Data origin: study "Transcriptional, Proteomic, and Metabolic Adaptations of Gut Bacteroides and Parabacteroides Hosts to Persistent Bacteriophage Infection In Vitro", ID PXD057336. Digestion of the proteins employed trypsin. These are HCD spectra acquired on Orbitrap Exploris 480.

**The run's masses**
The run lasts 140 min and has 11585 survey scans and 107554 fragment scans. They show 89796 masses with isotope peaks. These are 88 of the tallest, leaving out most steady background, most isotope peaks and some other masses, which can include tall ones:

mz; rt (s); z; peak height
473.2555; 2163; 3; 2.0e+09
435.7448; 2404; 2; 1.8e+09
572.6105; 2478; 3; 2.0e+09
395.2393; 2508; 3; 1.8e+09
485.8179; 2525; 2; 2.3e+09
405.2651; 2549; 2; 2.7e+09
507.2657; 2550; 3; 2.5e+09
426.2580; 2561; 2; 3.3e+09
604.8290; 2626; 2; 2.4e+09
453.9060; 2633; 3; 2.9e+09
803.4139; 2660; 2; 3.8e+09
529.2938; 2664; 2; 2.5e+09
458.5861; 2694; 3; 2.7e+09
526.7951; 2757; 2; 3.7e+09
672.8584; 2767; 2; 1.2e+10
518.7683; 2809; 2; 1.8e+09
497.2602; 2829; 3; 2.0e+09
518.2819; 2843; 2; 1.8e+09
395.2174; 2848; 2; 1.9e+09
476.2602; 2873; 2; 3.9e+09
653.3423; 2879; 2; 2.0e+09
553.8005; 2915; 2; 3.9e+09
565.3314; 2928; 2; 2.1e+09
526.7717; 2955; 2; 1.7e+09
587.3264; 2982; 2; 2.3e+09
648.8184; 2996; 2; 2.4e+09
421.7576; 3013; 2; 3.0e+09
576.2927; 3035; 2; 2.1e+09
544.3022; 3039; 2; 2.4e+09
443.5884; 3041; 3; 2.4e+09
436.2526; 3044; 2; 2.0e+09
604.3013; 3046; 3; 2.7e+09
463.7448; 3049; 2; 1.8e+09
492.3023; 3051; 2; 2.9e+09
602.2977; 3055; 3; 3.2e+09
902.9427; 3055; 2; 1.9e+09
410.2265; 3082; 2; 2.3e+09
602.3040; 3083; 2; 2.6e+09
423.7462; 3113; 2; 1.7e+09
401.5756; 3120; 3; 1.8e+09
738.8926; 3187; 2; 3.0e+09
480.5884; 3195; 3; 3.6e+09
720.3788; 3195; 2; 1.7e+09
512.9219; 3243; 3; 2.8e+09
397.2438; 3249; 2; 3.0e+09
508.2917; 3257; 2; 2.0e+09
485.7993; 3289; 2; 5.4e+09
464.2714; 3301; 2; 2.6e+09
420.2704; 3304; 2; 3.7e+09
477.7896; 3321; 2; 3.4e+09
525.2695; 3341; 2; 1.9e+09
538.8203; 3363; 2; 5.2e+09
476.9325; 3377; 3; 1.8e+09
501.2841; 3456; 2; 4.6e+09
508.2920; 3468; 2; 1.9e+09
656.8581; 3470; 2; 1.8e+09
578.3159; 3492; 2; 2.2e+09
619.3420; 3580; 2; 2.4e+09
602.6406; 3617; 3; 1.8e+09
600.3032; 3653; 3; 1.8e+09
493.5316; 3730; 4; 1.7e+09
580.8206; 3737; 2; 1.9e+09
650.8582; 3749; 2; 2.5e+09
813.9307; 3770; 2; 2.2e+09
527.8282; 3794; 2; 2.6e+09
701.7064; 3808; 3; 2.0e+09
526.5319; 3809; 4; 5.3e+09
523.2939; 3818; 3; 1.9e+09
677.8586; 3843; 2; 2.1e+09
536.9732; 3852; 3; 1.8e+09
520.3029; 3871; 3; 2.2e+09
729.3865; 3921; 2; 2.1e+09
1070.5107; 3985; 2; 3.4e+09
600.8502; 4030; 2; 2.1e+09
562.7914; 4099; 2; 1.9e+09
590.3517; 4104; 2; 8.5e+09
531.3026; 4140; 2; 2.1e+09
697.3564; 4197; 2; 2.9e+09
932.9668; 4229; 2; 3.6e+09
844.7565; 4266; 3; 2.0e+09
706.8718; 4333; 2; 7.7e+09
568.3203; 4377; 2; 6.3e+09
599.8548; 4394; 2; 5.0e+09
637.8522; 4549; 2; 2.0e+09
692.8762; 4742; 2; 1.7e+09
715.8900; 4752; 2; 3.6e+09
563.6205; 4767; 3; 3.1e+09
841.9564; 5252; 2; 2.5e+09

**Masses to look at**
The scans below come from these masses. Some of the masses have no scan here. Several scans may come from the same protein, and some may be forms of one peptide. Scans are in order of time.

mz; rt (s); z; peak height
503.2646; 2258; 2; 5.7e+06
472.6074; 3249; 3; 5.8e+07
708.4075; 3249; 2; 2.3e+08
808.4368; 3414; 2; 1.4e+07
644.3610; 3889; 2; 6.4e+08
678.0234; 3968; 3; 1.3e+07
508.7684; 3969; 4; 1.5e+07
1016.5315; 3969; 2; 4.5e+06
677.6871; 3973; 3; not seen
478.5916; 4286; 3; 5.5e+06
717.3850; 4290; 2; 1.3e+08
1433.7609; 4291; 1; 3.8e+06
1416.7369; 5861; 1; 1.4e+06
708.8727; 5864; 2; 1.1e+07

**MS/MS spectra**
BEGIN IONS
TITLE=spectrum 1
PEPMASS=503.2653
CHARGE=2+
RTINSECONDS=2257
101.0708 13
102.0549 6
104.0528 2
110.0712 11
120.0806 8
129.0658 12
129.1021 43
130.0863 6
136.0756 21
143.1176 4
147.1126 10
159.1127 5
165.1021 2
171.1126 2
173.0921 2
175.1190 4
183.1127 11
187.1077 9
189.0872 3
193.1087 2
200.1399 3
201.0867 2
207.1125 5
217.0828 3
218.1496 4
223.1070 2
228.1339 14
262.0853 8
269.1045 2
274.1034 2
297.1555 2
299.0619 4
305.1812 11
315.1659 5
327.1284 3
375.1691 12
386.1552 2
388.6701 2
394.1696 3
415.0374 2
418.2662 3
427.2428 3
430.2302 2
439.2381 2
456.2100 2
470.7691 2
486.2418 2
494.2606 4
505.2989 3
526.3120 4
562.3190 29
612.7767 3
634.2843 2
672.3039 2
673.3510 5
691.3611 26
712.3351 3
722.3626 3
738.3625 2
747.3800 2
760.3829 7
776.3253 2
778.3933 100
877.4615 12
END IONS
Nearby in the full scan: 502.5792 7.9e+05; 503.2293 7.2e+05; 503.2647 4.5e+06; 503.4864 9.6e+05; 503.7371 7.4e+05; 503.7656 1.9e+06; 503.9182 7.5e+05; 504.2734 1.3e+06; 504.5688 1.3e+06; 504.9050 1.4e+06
Interpreted peaks:
- y1, 147.11
- y2, 218.15
- y3, 305.18
- y4, 418.27
- y5, 505.30
- y6, 562.32
- y7, 691.36
- y8, 778.39
- y9, 877.46
- y9^2, 439.24
- b2, 129.07
- b3, 228.13
- b4, 315.17
- y1-H2O, 129.10
- y1-NH3, 130.09
- y7-H2O, 673.35
- y8-H2O, 760.38
- y9-H2O^2, 430.23
- b4-H2O, 297.16
- a2, 101.07
- a3, 200.14
- precursor-H2O^2, 494.26
- internal AV-CO, 143.12
- internal VS-CO, 159.11
- internal AV, 171.11
- internal VS, 187.11
- internal SE-CO, 189.09
- internal SE, 217.08
- internal SEG, 274.10
- immonium E, 102.05
Match: GAVSEGSLSAK
Certainty: confident, 99%

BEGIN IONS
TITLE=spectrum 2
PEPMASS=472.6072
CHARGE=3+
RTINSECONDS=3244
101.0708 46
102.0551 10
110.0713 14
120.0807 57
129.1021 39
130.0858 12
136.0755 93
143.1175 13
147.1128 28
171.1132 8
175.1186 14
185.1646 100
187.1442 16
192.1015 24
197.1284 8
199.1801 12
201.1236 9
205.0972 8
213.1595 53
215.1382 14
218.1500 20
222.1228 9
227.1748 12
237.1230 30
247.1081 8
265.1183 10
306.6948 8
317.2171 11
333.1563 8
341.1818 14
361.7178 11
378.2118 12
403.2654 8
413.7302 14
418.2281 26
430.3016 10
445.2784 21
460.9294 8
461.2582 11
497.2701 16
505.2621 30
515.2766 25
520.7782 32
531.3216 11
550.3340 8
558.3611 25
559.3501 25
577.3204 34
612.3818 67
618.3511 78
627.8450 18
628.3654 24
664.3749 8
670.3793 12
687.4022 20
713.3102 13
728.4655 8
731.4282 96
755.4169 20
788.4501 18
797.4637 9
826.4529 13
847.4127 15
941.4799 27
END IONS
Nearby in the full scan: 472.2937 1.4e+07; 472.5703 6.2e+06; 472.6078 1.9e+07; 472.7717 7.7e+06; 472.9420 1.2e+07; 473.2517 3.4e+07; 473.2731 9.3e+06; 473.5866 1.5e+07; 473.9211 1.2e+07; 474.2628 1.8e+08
Interpreted peaks:
- y1, 147.11
- y2, 218.15
- y3, 317.22
- y4, 430.30
- y5, 559.35
- y6, 687.40
- y7, 788.45
- b5, 515.28
- b6, 628.37
- y1-H2O, 129.10
- y1-NH3, 130.09
- y2-NH3, 201.12
- y6-NH3, 670.38
- b5-H2O, 497.27
- immonium Q, 101.07
- immonium E, 102.06
Match: KAVESLTQELVAK
Certainty: confident, 99%

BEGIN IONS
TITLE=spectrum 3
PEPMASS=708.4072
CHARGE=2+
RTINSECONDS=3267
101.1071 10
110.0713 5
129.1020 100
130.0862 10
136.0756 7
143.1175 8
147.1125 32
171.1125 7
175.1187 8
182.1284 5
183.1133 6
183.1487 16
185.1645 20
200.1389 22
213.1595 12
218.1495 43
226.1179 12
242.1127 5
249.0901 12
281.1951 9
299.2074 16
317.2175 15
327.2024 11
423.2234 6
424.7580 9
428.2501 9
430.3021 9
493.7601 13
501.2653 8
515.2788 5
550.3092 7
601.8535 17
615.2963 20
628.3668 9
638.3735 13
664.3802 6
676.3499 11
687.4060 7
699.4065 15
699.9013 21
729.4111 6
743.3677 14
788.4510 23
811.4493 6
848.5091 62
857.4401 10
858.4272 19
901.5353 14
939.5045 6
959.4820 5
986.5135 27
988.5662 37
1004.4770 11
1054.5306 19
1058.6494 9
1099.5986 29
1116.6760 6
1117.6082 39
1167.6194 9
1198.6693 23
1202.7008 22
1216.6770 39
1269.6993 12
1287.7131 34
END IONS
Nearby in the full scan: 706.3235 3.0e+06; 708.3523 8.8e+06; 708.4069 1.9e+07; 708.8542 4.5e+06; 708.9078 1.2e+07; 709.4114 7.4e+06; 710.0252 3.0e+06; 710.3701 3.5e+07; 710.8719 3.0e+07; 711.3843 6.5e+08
Same neutral mass as scan 2, in a different charge state and at about the same time. The peaks in common include that scan's b5, b6, y1, y2, y3, y4, y6 and y7.
Interpreted peaks:
- y1, 147.11
- y2, 218.15
- y3, 317.22
- y4, 430.30
- y6, 687.41
- y7, 788.45
- y8, 901.54
- y9, 988.57
- y10, 1117.61
- y11, 1216.68
- y12, 1287.71
- b2, 200.14
- b3, 299.21
- b4, 428.25
- b5, 515.28
- b6, 628.37
- b7, 729.41
- b9, 986.51
- b9^2, 493.76
- b10, 1099.60
- b11, 1198.67
- b12, 1269.70
- y1-H2O, 129.10
- y1-NH3, 130.09
- b2-H2O, 182.13
- b2-NH3, 183.11
- b3-H2O, 281.20
- a1, 101.11
- precursor-H2O^2, 699.41
- precursor-NH3^2, 699.90
- internal AV-CO, 143.12
- internal AV, 171.11
- internal LV-CO, 185.16
- internal LV, 213.16
Match: KAVESLTQELVAK
Certainty: confident, 99%

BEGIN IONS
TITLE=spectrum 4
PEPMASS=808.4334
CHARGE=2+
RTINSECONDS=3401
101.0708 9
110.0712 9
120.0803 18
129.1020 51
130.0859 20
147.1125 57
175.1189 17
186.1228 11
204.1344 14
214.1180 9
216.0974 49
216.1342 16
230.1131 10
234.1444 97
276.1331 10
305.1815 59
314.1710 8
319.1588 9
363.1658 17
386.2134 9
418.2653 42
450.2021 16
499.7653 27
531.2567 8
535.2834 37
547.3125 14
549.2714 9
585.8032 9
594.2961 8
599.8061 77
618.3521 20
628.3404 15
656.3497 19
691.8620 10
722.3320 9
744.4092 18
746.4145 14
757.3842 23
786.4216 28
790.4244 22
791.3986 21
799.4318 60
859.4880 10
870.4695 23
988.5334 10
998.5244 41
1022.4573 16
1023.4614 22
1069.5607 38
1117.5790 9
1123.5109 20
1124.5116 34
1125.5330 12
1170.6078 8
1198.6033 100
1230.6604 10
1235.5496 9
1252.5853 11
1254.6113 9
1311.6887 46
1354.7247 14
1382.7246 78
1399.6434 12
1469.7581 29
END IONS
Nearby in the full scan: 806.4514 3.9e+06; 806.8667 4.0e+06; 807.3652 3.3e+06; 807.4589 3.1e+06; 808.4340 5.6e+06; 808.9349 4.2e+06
Interpreted peaks:
- y1, 147.11
- y2, 234.14
- y3, 305.18
- y4, 418.27
- y5, 547.31
- y8, 859.49
- y9, 988.53
- y10, 1117.58
- y11, 1230.66
- b2, 230.11
- b3, 386.21
- b5, 628.34
- b6, 757.38
- b7, 870.47
- b8, 998.52
- b8^2, 499.77
- b9, 1069.56
- b9^2, 535.28
- b10, 1198.60
- b10^2, 599.81
- b11, 1311.69
- b11^2, 656.35
- b12, 1382.72
- b12^2, 691.86
- b13, 1469.76
- y1-H2O, 129.10
- y1-NH3, 130.09
- y2-H2O, 216.13
- a10, 1170.61
- a12, 1354.72
- precursor-H2O^2, 799.43
- internal AEL, 314.17
- immonium Q, 101.07
Match: TQRIEELQAELASK
Certainty: confident, 99%
Likely interfering peptide: TNFQTSDVNGVMDGK [z=2] - y2 204.13, b2 216.10, y3 319.16, b3 363.17, y4 450.20, y5 549.27

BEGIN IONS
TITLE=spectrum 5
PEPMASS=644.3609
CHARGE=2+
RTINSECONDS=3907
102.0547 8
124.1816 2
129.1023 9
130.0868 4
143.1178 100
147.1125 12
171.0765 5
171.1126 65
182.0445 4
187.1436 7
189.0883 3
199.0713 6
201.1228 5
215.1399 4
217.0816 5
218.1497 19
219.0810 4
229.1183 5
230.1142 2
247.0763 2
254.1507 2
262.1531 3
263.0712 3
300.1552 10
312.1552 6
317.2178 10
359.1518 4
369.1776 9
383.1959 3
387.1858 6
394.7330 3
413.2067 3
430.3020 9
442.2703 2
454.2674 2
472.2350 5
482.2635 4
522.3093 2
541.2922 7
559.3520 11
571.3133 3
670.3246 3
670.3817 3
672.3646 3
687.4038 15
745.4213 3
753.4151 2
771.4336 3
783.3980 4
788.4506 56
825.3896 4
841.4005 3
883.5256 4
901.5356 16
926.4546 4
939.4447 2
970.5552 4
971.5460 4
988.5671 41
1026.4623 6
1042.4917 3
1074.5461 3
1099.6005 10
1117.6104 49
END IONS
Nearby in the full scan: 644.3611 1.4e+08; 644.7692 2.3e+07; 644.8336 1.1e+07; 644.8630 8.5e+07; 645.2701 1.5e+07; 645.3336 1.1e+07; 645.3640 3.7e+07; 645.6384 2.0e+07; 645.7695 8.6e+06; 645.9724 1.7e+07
Compared with scan 2, the neutral mass is about 128.09 Da lighter. Shared peaks include scan 2's y1, y2, y3, y4, y6 and y7. Shifted by that mass: scan 2's b5 to 387.19 (b4 here).
Interpreted peaks:
- y1, 147.11
- y2, 218.15
- y3, 317.22
- y4, 430.30
- y6, 687.40
- y7, 788.45
- y7^2, 394.73
- y8, 901.54
- y9, 988.57
- y10, 1117.61
- b2, 171.11
- b3, 300.16
- b4, 387.19
- y1-H2O, 129.10
- y1-NH3, 130.09
- y2-NH3, 201.12
- y6-NH3, 670.38
- y8-H2O, 883.53
- y8-H2O^2, 442.27
- y9-H2O, 970.56
- y9-NH3, 971.55
- y10-H2O, 1099.60
- b4-H2O, 369.18
- b5-H2O, 482.26
- b8-NH3, 841.40
- a2, 143.12
- internal LT-CO, 187.14
- internal ES-CO, 189.09
- internal ES-H2O, 199.07
- internal LT, 215.14
- internal ES, 217.08
- internal VE, 229.12
- internal TQ, 230.11
- immonium E, 102.05
Match: AVESLTQELVAK
Certainty: confident, 99%

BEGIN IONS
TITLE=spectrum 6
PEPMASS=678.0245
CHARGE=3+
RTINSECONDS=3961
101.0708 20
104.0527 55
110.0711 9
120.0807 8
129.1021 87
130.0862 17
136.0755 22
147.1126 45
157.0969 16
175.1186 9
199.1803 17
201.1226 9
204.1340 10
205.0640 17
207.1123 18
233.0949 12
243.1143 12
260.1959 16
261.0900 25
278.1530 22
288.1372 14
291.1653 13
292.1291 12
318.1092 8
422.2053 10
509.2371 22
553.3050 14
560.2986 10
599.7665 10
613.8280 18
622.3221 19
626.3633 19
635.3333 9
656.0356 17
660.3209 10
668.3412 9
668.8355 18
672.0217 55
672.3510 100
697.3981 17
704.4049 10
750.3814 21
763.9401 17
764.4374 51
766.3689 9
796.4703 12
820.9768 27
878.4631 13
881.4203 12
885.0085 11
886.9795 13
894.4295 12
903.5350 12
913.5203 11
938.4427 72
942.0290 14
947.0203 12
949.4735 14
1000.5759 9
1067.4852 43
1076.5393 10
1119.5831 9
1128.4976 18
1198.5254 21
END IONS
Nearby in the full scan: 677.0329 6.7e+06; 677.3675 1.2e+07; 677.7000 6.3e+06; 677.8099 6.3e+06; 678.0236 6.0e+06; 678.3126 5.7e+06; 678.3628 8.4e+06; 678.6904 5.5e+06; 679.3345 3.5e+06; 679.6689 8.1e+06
Interpreted peaks:
- y1, 147.11
- y2, 260.20
- y6, 704.40
- y8, 903.54
- y15^2, 886.98
- y16^3, 635.33
- y1-H2O, 129.10
- y1-NH3, 130.09
- y15-NH3^2, 878.46
- a1, 101.07
- precursor-H2O^3, 672.02
- precursor-NH3^3, 672.35
- immonium M, 104.05
Match: QMQENKEQIAKLEAMLK
Certainty: probable, 90%
Likely interfering peptide: GVMEGMQLSMSGK [z=2] - b2 157.10, y2 204.13, b3 288.14, y3 291.17, y4 422.21, y5 509.24, y6 622.32, y7 750.38, y8 881.42, y9 938.44, y10 1067.49, y11 1198.53

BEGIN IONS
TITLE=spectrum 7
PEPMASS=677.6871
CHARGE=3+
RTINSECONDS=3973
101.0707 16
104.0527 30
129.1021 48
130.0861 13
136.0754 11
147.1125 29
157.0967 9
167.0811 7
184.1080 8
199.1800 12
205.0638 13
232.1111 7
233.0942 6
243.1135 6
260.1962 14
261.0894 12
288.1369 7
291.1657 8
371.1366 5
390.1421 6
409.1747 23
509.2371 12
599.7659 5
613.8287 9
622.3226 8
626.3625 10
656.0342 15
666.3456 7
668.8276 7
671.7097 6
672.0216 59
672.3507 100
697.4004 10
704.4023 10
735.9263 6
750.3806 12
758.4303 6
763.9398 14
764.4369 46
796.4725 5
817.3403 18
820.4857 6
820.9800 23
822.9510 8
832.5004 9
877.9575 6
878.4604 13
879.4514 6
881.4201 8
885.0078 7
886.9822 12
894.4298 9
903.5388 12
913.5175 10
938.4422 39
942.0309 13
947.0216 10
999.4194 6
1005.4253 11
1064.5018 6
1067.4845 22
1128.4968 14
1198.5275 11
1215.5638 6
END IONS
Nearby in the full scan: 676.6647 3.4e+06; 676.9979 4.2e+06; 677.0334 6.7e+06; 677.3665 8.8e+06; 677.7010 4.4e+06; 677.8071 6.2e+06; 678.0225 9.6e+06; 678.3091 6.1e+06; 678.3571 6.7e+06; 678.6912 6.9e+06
Relative to scan 6, the neutral mass is about 1.01 Da lighter. The peaks in common include scan 6's y1, y2, y6, y8 and y15^2.
Interpreted peaks:
- y1, 147.11
- y2, 260.20
- y6, 704.40
- y7, 832.50
- y8, 903.54
- y13^2, 758.43
- y14^2, 822.95
- y15^2, 886.98
- b9, 1128.50
- y1-H2O, 129.10
- y1-NH3, 130.09
- y15-NH3^2, 878.46
- b9-CH4SO, 1064.50
- immonium Q, 101.07
- immonium M, 104.05
Match: [-17.0265]-QM[+15.9949]QENKEQIAKLEAMLK
Certainty: probable, 90%
Likely interfering peptide: GVMEGMQLSMSGK [z=2] - b2 157.10, b3 288.14, y3 291.17, y5 509.24, y6 622.32, y7 750.38, y8 881.42, y9 938.44, y10 1067.48, y11 1198.53

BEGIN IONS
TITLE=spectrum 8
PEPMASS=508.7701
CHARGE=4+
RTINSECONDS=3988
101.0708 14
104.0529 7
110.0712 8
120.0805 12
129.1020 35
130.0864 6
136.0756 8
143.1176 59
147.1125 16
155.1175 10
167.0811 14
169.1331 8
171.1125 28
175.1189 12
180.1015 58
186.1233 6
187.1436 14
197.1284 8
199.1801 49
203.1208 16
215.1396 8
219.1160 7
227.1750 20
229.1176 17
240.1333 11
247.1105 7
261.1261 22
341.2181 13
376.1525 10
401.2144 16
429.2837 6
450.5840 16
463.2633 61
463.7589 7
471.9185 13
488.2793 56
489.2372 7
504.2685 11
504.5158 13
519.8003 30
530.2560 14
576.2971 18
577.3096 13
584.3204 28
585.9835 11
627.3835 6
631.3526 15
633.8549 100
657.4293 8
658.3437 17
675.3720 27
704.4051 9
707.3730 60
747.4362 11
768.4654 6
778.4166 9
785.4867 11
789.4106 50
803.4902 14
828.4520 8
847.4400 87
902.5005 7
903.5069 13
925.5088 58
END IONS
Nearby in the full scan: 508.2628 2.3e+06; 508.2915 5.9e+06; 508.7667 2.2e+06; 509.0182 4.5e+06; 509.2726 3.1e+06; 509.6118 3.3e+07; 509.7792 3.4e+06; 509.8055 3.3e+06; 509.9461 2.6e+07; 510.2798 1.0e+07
Interpreted peaks:
- y1, 147.11
- y6, 704.41
- y1-H2O, 129.10
- y1-NH3, 130.09
- a1, 101.07
- precursor-H2O^4, 504.27
- precursor-NH3^4, 504.52
- immonium M, 104.05
Match: QMQENKEQIAKLEAMLK
Certainty: possible, 60%
Likely interfering peptide: IM[+15.9949]VELPGIKEPER [z=3] - y1 175.12, b2 261.13, y3 401.21, b4 489.24, y4 530.26, y7 828.45, y8 925.51

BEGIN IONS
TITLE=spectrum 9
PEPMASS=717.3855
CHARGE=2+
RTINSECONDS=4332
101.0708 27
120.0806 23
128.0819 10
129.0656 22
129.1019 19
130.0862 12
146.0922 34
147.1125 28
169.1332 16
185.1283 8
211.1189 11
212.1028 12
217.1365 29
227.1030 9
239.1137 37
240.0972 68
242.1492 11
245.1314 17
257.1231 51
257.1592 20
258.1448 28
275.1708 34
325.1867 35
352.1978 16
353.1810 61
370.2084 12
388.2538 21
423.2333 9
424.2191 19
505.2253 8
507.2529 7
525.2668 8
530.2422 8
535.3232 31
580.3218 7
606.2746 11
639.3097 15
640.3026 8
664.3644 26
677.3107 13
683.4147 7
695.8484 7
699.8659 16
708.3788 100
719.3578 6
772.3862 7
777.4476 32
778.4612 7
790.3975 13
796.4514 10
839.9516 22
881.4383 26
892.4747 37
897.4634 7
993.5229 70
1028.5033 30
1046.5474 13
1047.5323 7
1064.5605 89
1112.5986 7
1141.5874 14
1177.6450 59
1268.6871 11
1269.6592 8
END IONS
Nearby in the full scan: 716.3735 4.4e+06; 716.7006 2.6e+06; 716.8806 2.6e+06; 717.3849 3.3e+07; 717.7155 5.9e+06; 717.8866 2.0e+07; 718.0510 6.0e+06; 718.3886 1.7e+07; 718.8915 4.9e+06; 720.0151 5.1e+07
Interpreted peaks:
- y1, 147.11
- y2, 275.17
- y3, 388.25
- y4, 535.32
- y5, 664.36
- y6, 777.45
- y7, 892.47
- y8, 993.52
- y9, 1064.56
- y10, 1177.65
- b2, 257.12
- b3, 370.21
- y1-H2O, 129.10
- y1-NH3, 130.09
- y2-H2O, 257.16
- y2-NH3, 258.14
- y9-H2O, 1046.55
- y9-NH3, 1047.53
- y10-H2O^2, 580.32
- b2-H2O, 239.11
- b2-NH3, 240.10
- b3-H2O, 352.20
- b3-NH3, 353.18
- b4-H2O, 423.23
- b4-NH3, 424.22
- b5-NH3, 525.27
- b6-H2O, 639.31
- b8-H2O, 881.44
- b9-H2O, 1028.50
- b10-H2O, 1141.59
- a1, 101.07
- precursor-H2O^2, 708.38
- internal IA, 185.13
- internal QI, 242.15
- internal DIEF, 505.23
- immonium F, 120.08
Match: QQIATDIEFIQK
Certainty: confident, 99%

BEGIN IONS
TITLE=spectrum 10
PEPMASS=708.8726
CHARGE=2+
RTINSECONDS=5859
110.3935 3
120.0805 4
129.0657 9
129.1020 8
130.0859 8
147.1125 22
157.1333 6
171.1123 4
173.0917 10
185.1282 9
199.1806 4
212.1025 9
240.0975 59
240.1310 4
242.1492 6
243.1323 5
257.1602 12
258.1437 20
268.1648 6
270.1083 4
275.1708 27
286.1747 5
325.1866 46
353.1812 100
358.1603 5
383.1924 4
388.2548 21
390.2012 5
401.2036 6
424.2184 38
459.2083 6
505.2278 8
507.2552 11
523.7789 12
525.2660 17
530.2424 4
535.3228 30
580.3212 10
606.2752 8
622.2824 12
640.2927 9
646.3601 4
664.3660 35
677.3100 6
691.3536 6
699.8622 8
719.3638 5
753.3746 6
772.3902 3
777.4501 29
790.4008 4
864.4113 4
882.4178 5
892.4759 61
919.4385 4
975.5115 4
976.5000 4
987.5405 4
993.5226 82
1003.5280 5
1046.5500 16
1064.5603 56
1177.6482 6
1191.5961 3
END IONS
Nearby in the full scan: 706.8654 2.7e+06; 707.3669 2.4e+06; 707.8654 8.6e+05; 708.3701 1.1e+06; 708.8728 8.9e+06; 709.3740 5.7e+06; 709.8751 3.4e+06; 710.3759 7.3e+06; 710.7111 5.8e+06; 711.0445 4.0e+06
Relative to scan 9, the neutral mass is about 17.03 Da lighter. Recurring here: scan 9's y3, y4, y5, y6, y7, y8, y9 and y10. Shifted by that mass: scan 9's b2 to 240.10, b3 to 353.18.
Interpreted peaks:
- y1, 147.11
- y2, 275.17
- y3, 388.25
- y4, 535.32
- y5, 664.37
- y6, 777.45
- y7, 892.48
- y8, 993.52
- y9, 1064.56
- y10, 1177.65
- b2, 240.10
- b3, 353.18
- b4, 424.22
- b5, 525.27
- b6, 640.29
- b7, 753.37
- b8, 882.42
- y1-H2O, 129.10
- y1-NH3, 130.09
- y2-H2O, 257.16
- y2-NH3, 258.14
- y5-H2O, 646.36
- y8-H2O, 975.51
- y8-NH3, 976.50
- y9-H2O, 1046.55
- y9-H2O^2, 523.78
- y10-H2O^2, 580.32
- b5-H2O, 507.26
- b6-H2O, 622.28
- b8-H2O, 864.41
- a2, 212.10
- a3, 325.19
- precursor-H2O^2, 699.86
- internal IA-CO, 157.13
- internal AT, 173.09
- internal IA, 185.13
- internal QI, 242.15
- internal IE, 243.13
- internal IAT-H2O, 268.16
- internal IAT, 286.17
- internal DIE, 358.16
- internal IEF, 390.20
- internal IATD, 401.20
- internal TDIE, 459.21
- internal DIEF, 505.23
- immonium F, 120.08
Match: [-17.0265]-QQIATDIEFIQK
Certainty: confident, 99%

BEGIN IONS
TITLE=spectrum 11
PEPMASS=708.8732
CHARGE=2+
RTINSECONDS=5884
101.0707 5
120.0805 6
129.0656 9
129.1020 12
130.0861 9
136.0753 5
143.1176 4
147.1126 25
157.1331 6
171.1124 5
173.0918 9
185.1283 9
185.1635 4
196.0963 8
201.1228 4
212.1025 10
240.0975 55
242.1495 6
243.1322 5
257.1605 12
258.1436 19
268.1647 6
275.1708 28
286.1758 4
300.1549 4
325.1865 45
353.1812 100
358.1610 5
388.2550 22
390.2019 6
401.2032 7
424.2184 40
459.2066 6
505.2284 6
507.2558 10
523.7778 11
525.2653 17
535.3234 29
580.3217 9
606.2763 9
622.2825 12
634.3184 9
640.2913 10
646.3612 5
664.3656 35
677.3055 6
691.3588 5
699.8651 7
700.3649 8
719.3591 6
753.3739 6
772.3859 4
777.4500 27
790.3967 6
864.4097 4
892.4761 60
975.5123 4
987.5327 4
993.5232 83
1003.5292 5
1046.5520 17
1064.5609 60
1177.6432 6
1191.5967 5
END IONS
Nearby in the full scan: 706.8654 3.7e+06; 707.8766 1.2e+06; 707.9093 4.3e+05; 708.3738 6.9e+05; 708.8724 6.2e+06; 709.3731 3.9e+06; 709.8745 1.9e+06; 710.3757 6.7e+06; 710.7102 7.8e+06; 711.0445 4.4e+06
Same precursor as scan 10 and at about the same time. The peaks in common include scan 10's y3, y4, y5, y6, y7, y8, y9 and y10.
Interpreted peaks:
- y1, 147.11
- y2, 275.17
- y3, 388.26
- y4, 535.32
- y5, 664.37
- y6, 777.45
- y7, 892.48
- y8, 993.52
- y9, 1064.56
- y10, 1177.64
- b2, 240.10
- b3, 353.18
- b4, 424.22
- b5, 525.27
- b6, 640.29
- b7, 753.37
- y1-H2O, 129.10
- y1-NH3, 130.09
- y2-H2O, 257.16
- y2-NH3, 258.14
- y5-H2O, 646.36
- y8-H2O, 975.51
- y9-H2O, 1046.55
- y9-H2O^2, 523.78
- y10-H2O^2, 580.32
- b5-H2O, 507.26
- b6-H2O, 622.28
- b8-H2O, 864.41
- a2, 212.10
- a3, 325.19
- precursor-H2O^2, 699.87
- internal IA-CO, 157.13
- internal AT, 173.09
- internal IA, 185.13
- internal QI, 242.15
- internal IE, 243.13
- internal IAT-H2O, 268.16
- internal IAT, 286.18
- internal DIE, 358.16
- internal IEF, 390.20
- internal IATD, 401.20
- internal TDIE, 459.21
- internal DIEF, 505.23
- immonium Q, 101.07
- immonium F, 120.08
- precursor-H2O^2 isotope, 700.36
Match: [-17.0265]-QQIATDIEFIQK
Certainty: confident, 99%

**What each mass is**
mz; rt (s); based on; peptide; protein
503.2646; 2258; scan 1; GAVSEGSLSAK; Chromosome partition protein Smc (A0AAQ0LMA8)
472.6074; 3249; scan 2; KAVESLTQELVAK; Chromosome partition protein Smc (A0AAQ0LMA8)
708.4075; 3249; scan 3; KAVESLTQELVAK; Chromosome partition protein Smc (A0AAQ0LMA8)
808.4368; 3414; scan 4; TQRIEELQAELASK; Chromosome partition protein Smc (A0AAQ0LMA8)
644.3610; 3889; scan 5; AVESLTQELVAK; Chromosome partition protein Smc (A0AAQ0LMA8)
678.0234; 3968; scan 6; QMQENKEQIAKLEAMLK; Chromosome partition protein Smc (A0AAQ0LMA8)
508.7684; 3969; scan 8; QMQENKEQIAKLEAMLK (uncertain); Chromosome partition protein Smc (A0AAQ0LMA8), if the peptide is right
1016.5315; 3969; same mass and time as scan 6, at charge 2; QMQENKEQIAKLEAMLK; Chromosome partition protein Smc (A0AAQ0LMA8)
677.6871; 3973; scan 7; [-17.0265]-QM[+15.9949]QENKEQIAKLEAMLK; Chromosome partition protein Smc (A0AAQ0LMA8)
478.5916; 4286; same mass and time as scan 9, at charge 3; QQIATDIEFIQK; Chromosome partition protein Smc (A0AAQ0LMA8)
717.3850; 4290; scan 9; QQIATDIEFIQK; Chromosome partition protein Smc (A0AAQ0LMA8)
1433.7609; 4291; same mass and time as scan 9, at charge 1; QQIATDIEFIQK; Chromosome partition protein Smc (A0AAQ0LMA8)
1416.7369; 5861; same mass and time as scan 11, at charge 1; [-17.0265]-QQIATDIEFIQK; Chromosome partition protein Smc (A0AAQ0LMA8)
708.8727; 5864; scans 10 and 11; [-17.0265]-QQIATDIEFIQK; Chromosome partition protein Smc (A0AAQ0LMA8)

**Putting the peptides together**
- Scans 1, 2, 3, 4, 5, 6, 7, 9, 10 and 11: 6 peptides of Chromosome partition protein Smc (DWX27_11250, A0AAQ0LMA8, Bacteroides intestinalis). These scans cover residues 75-114 and 125-151 of its 292 residues. Scan 8 may belong here too.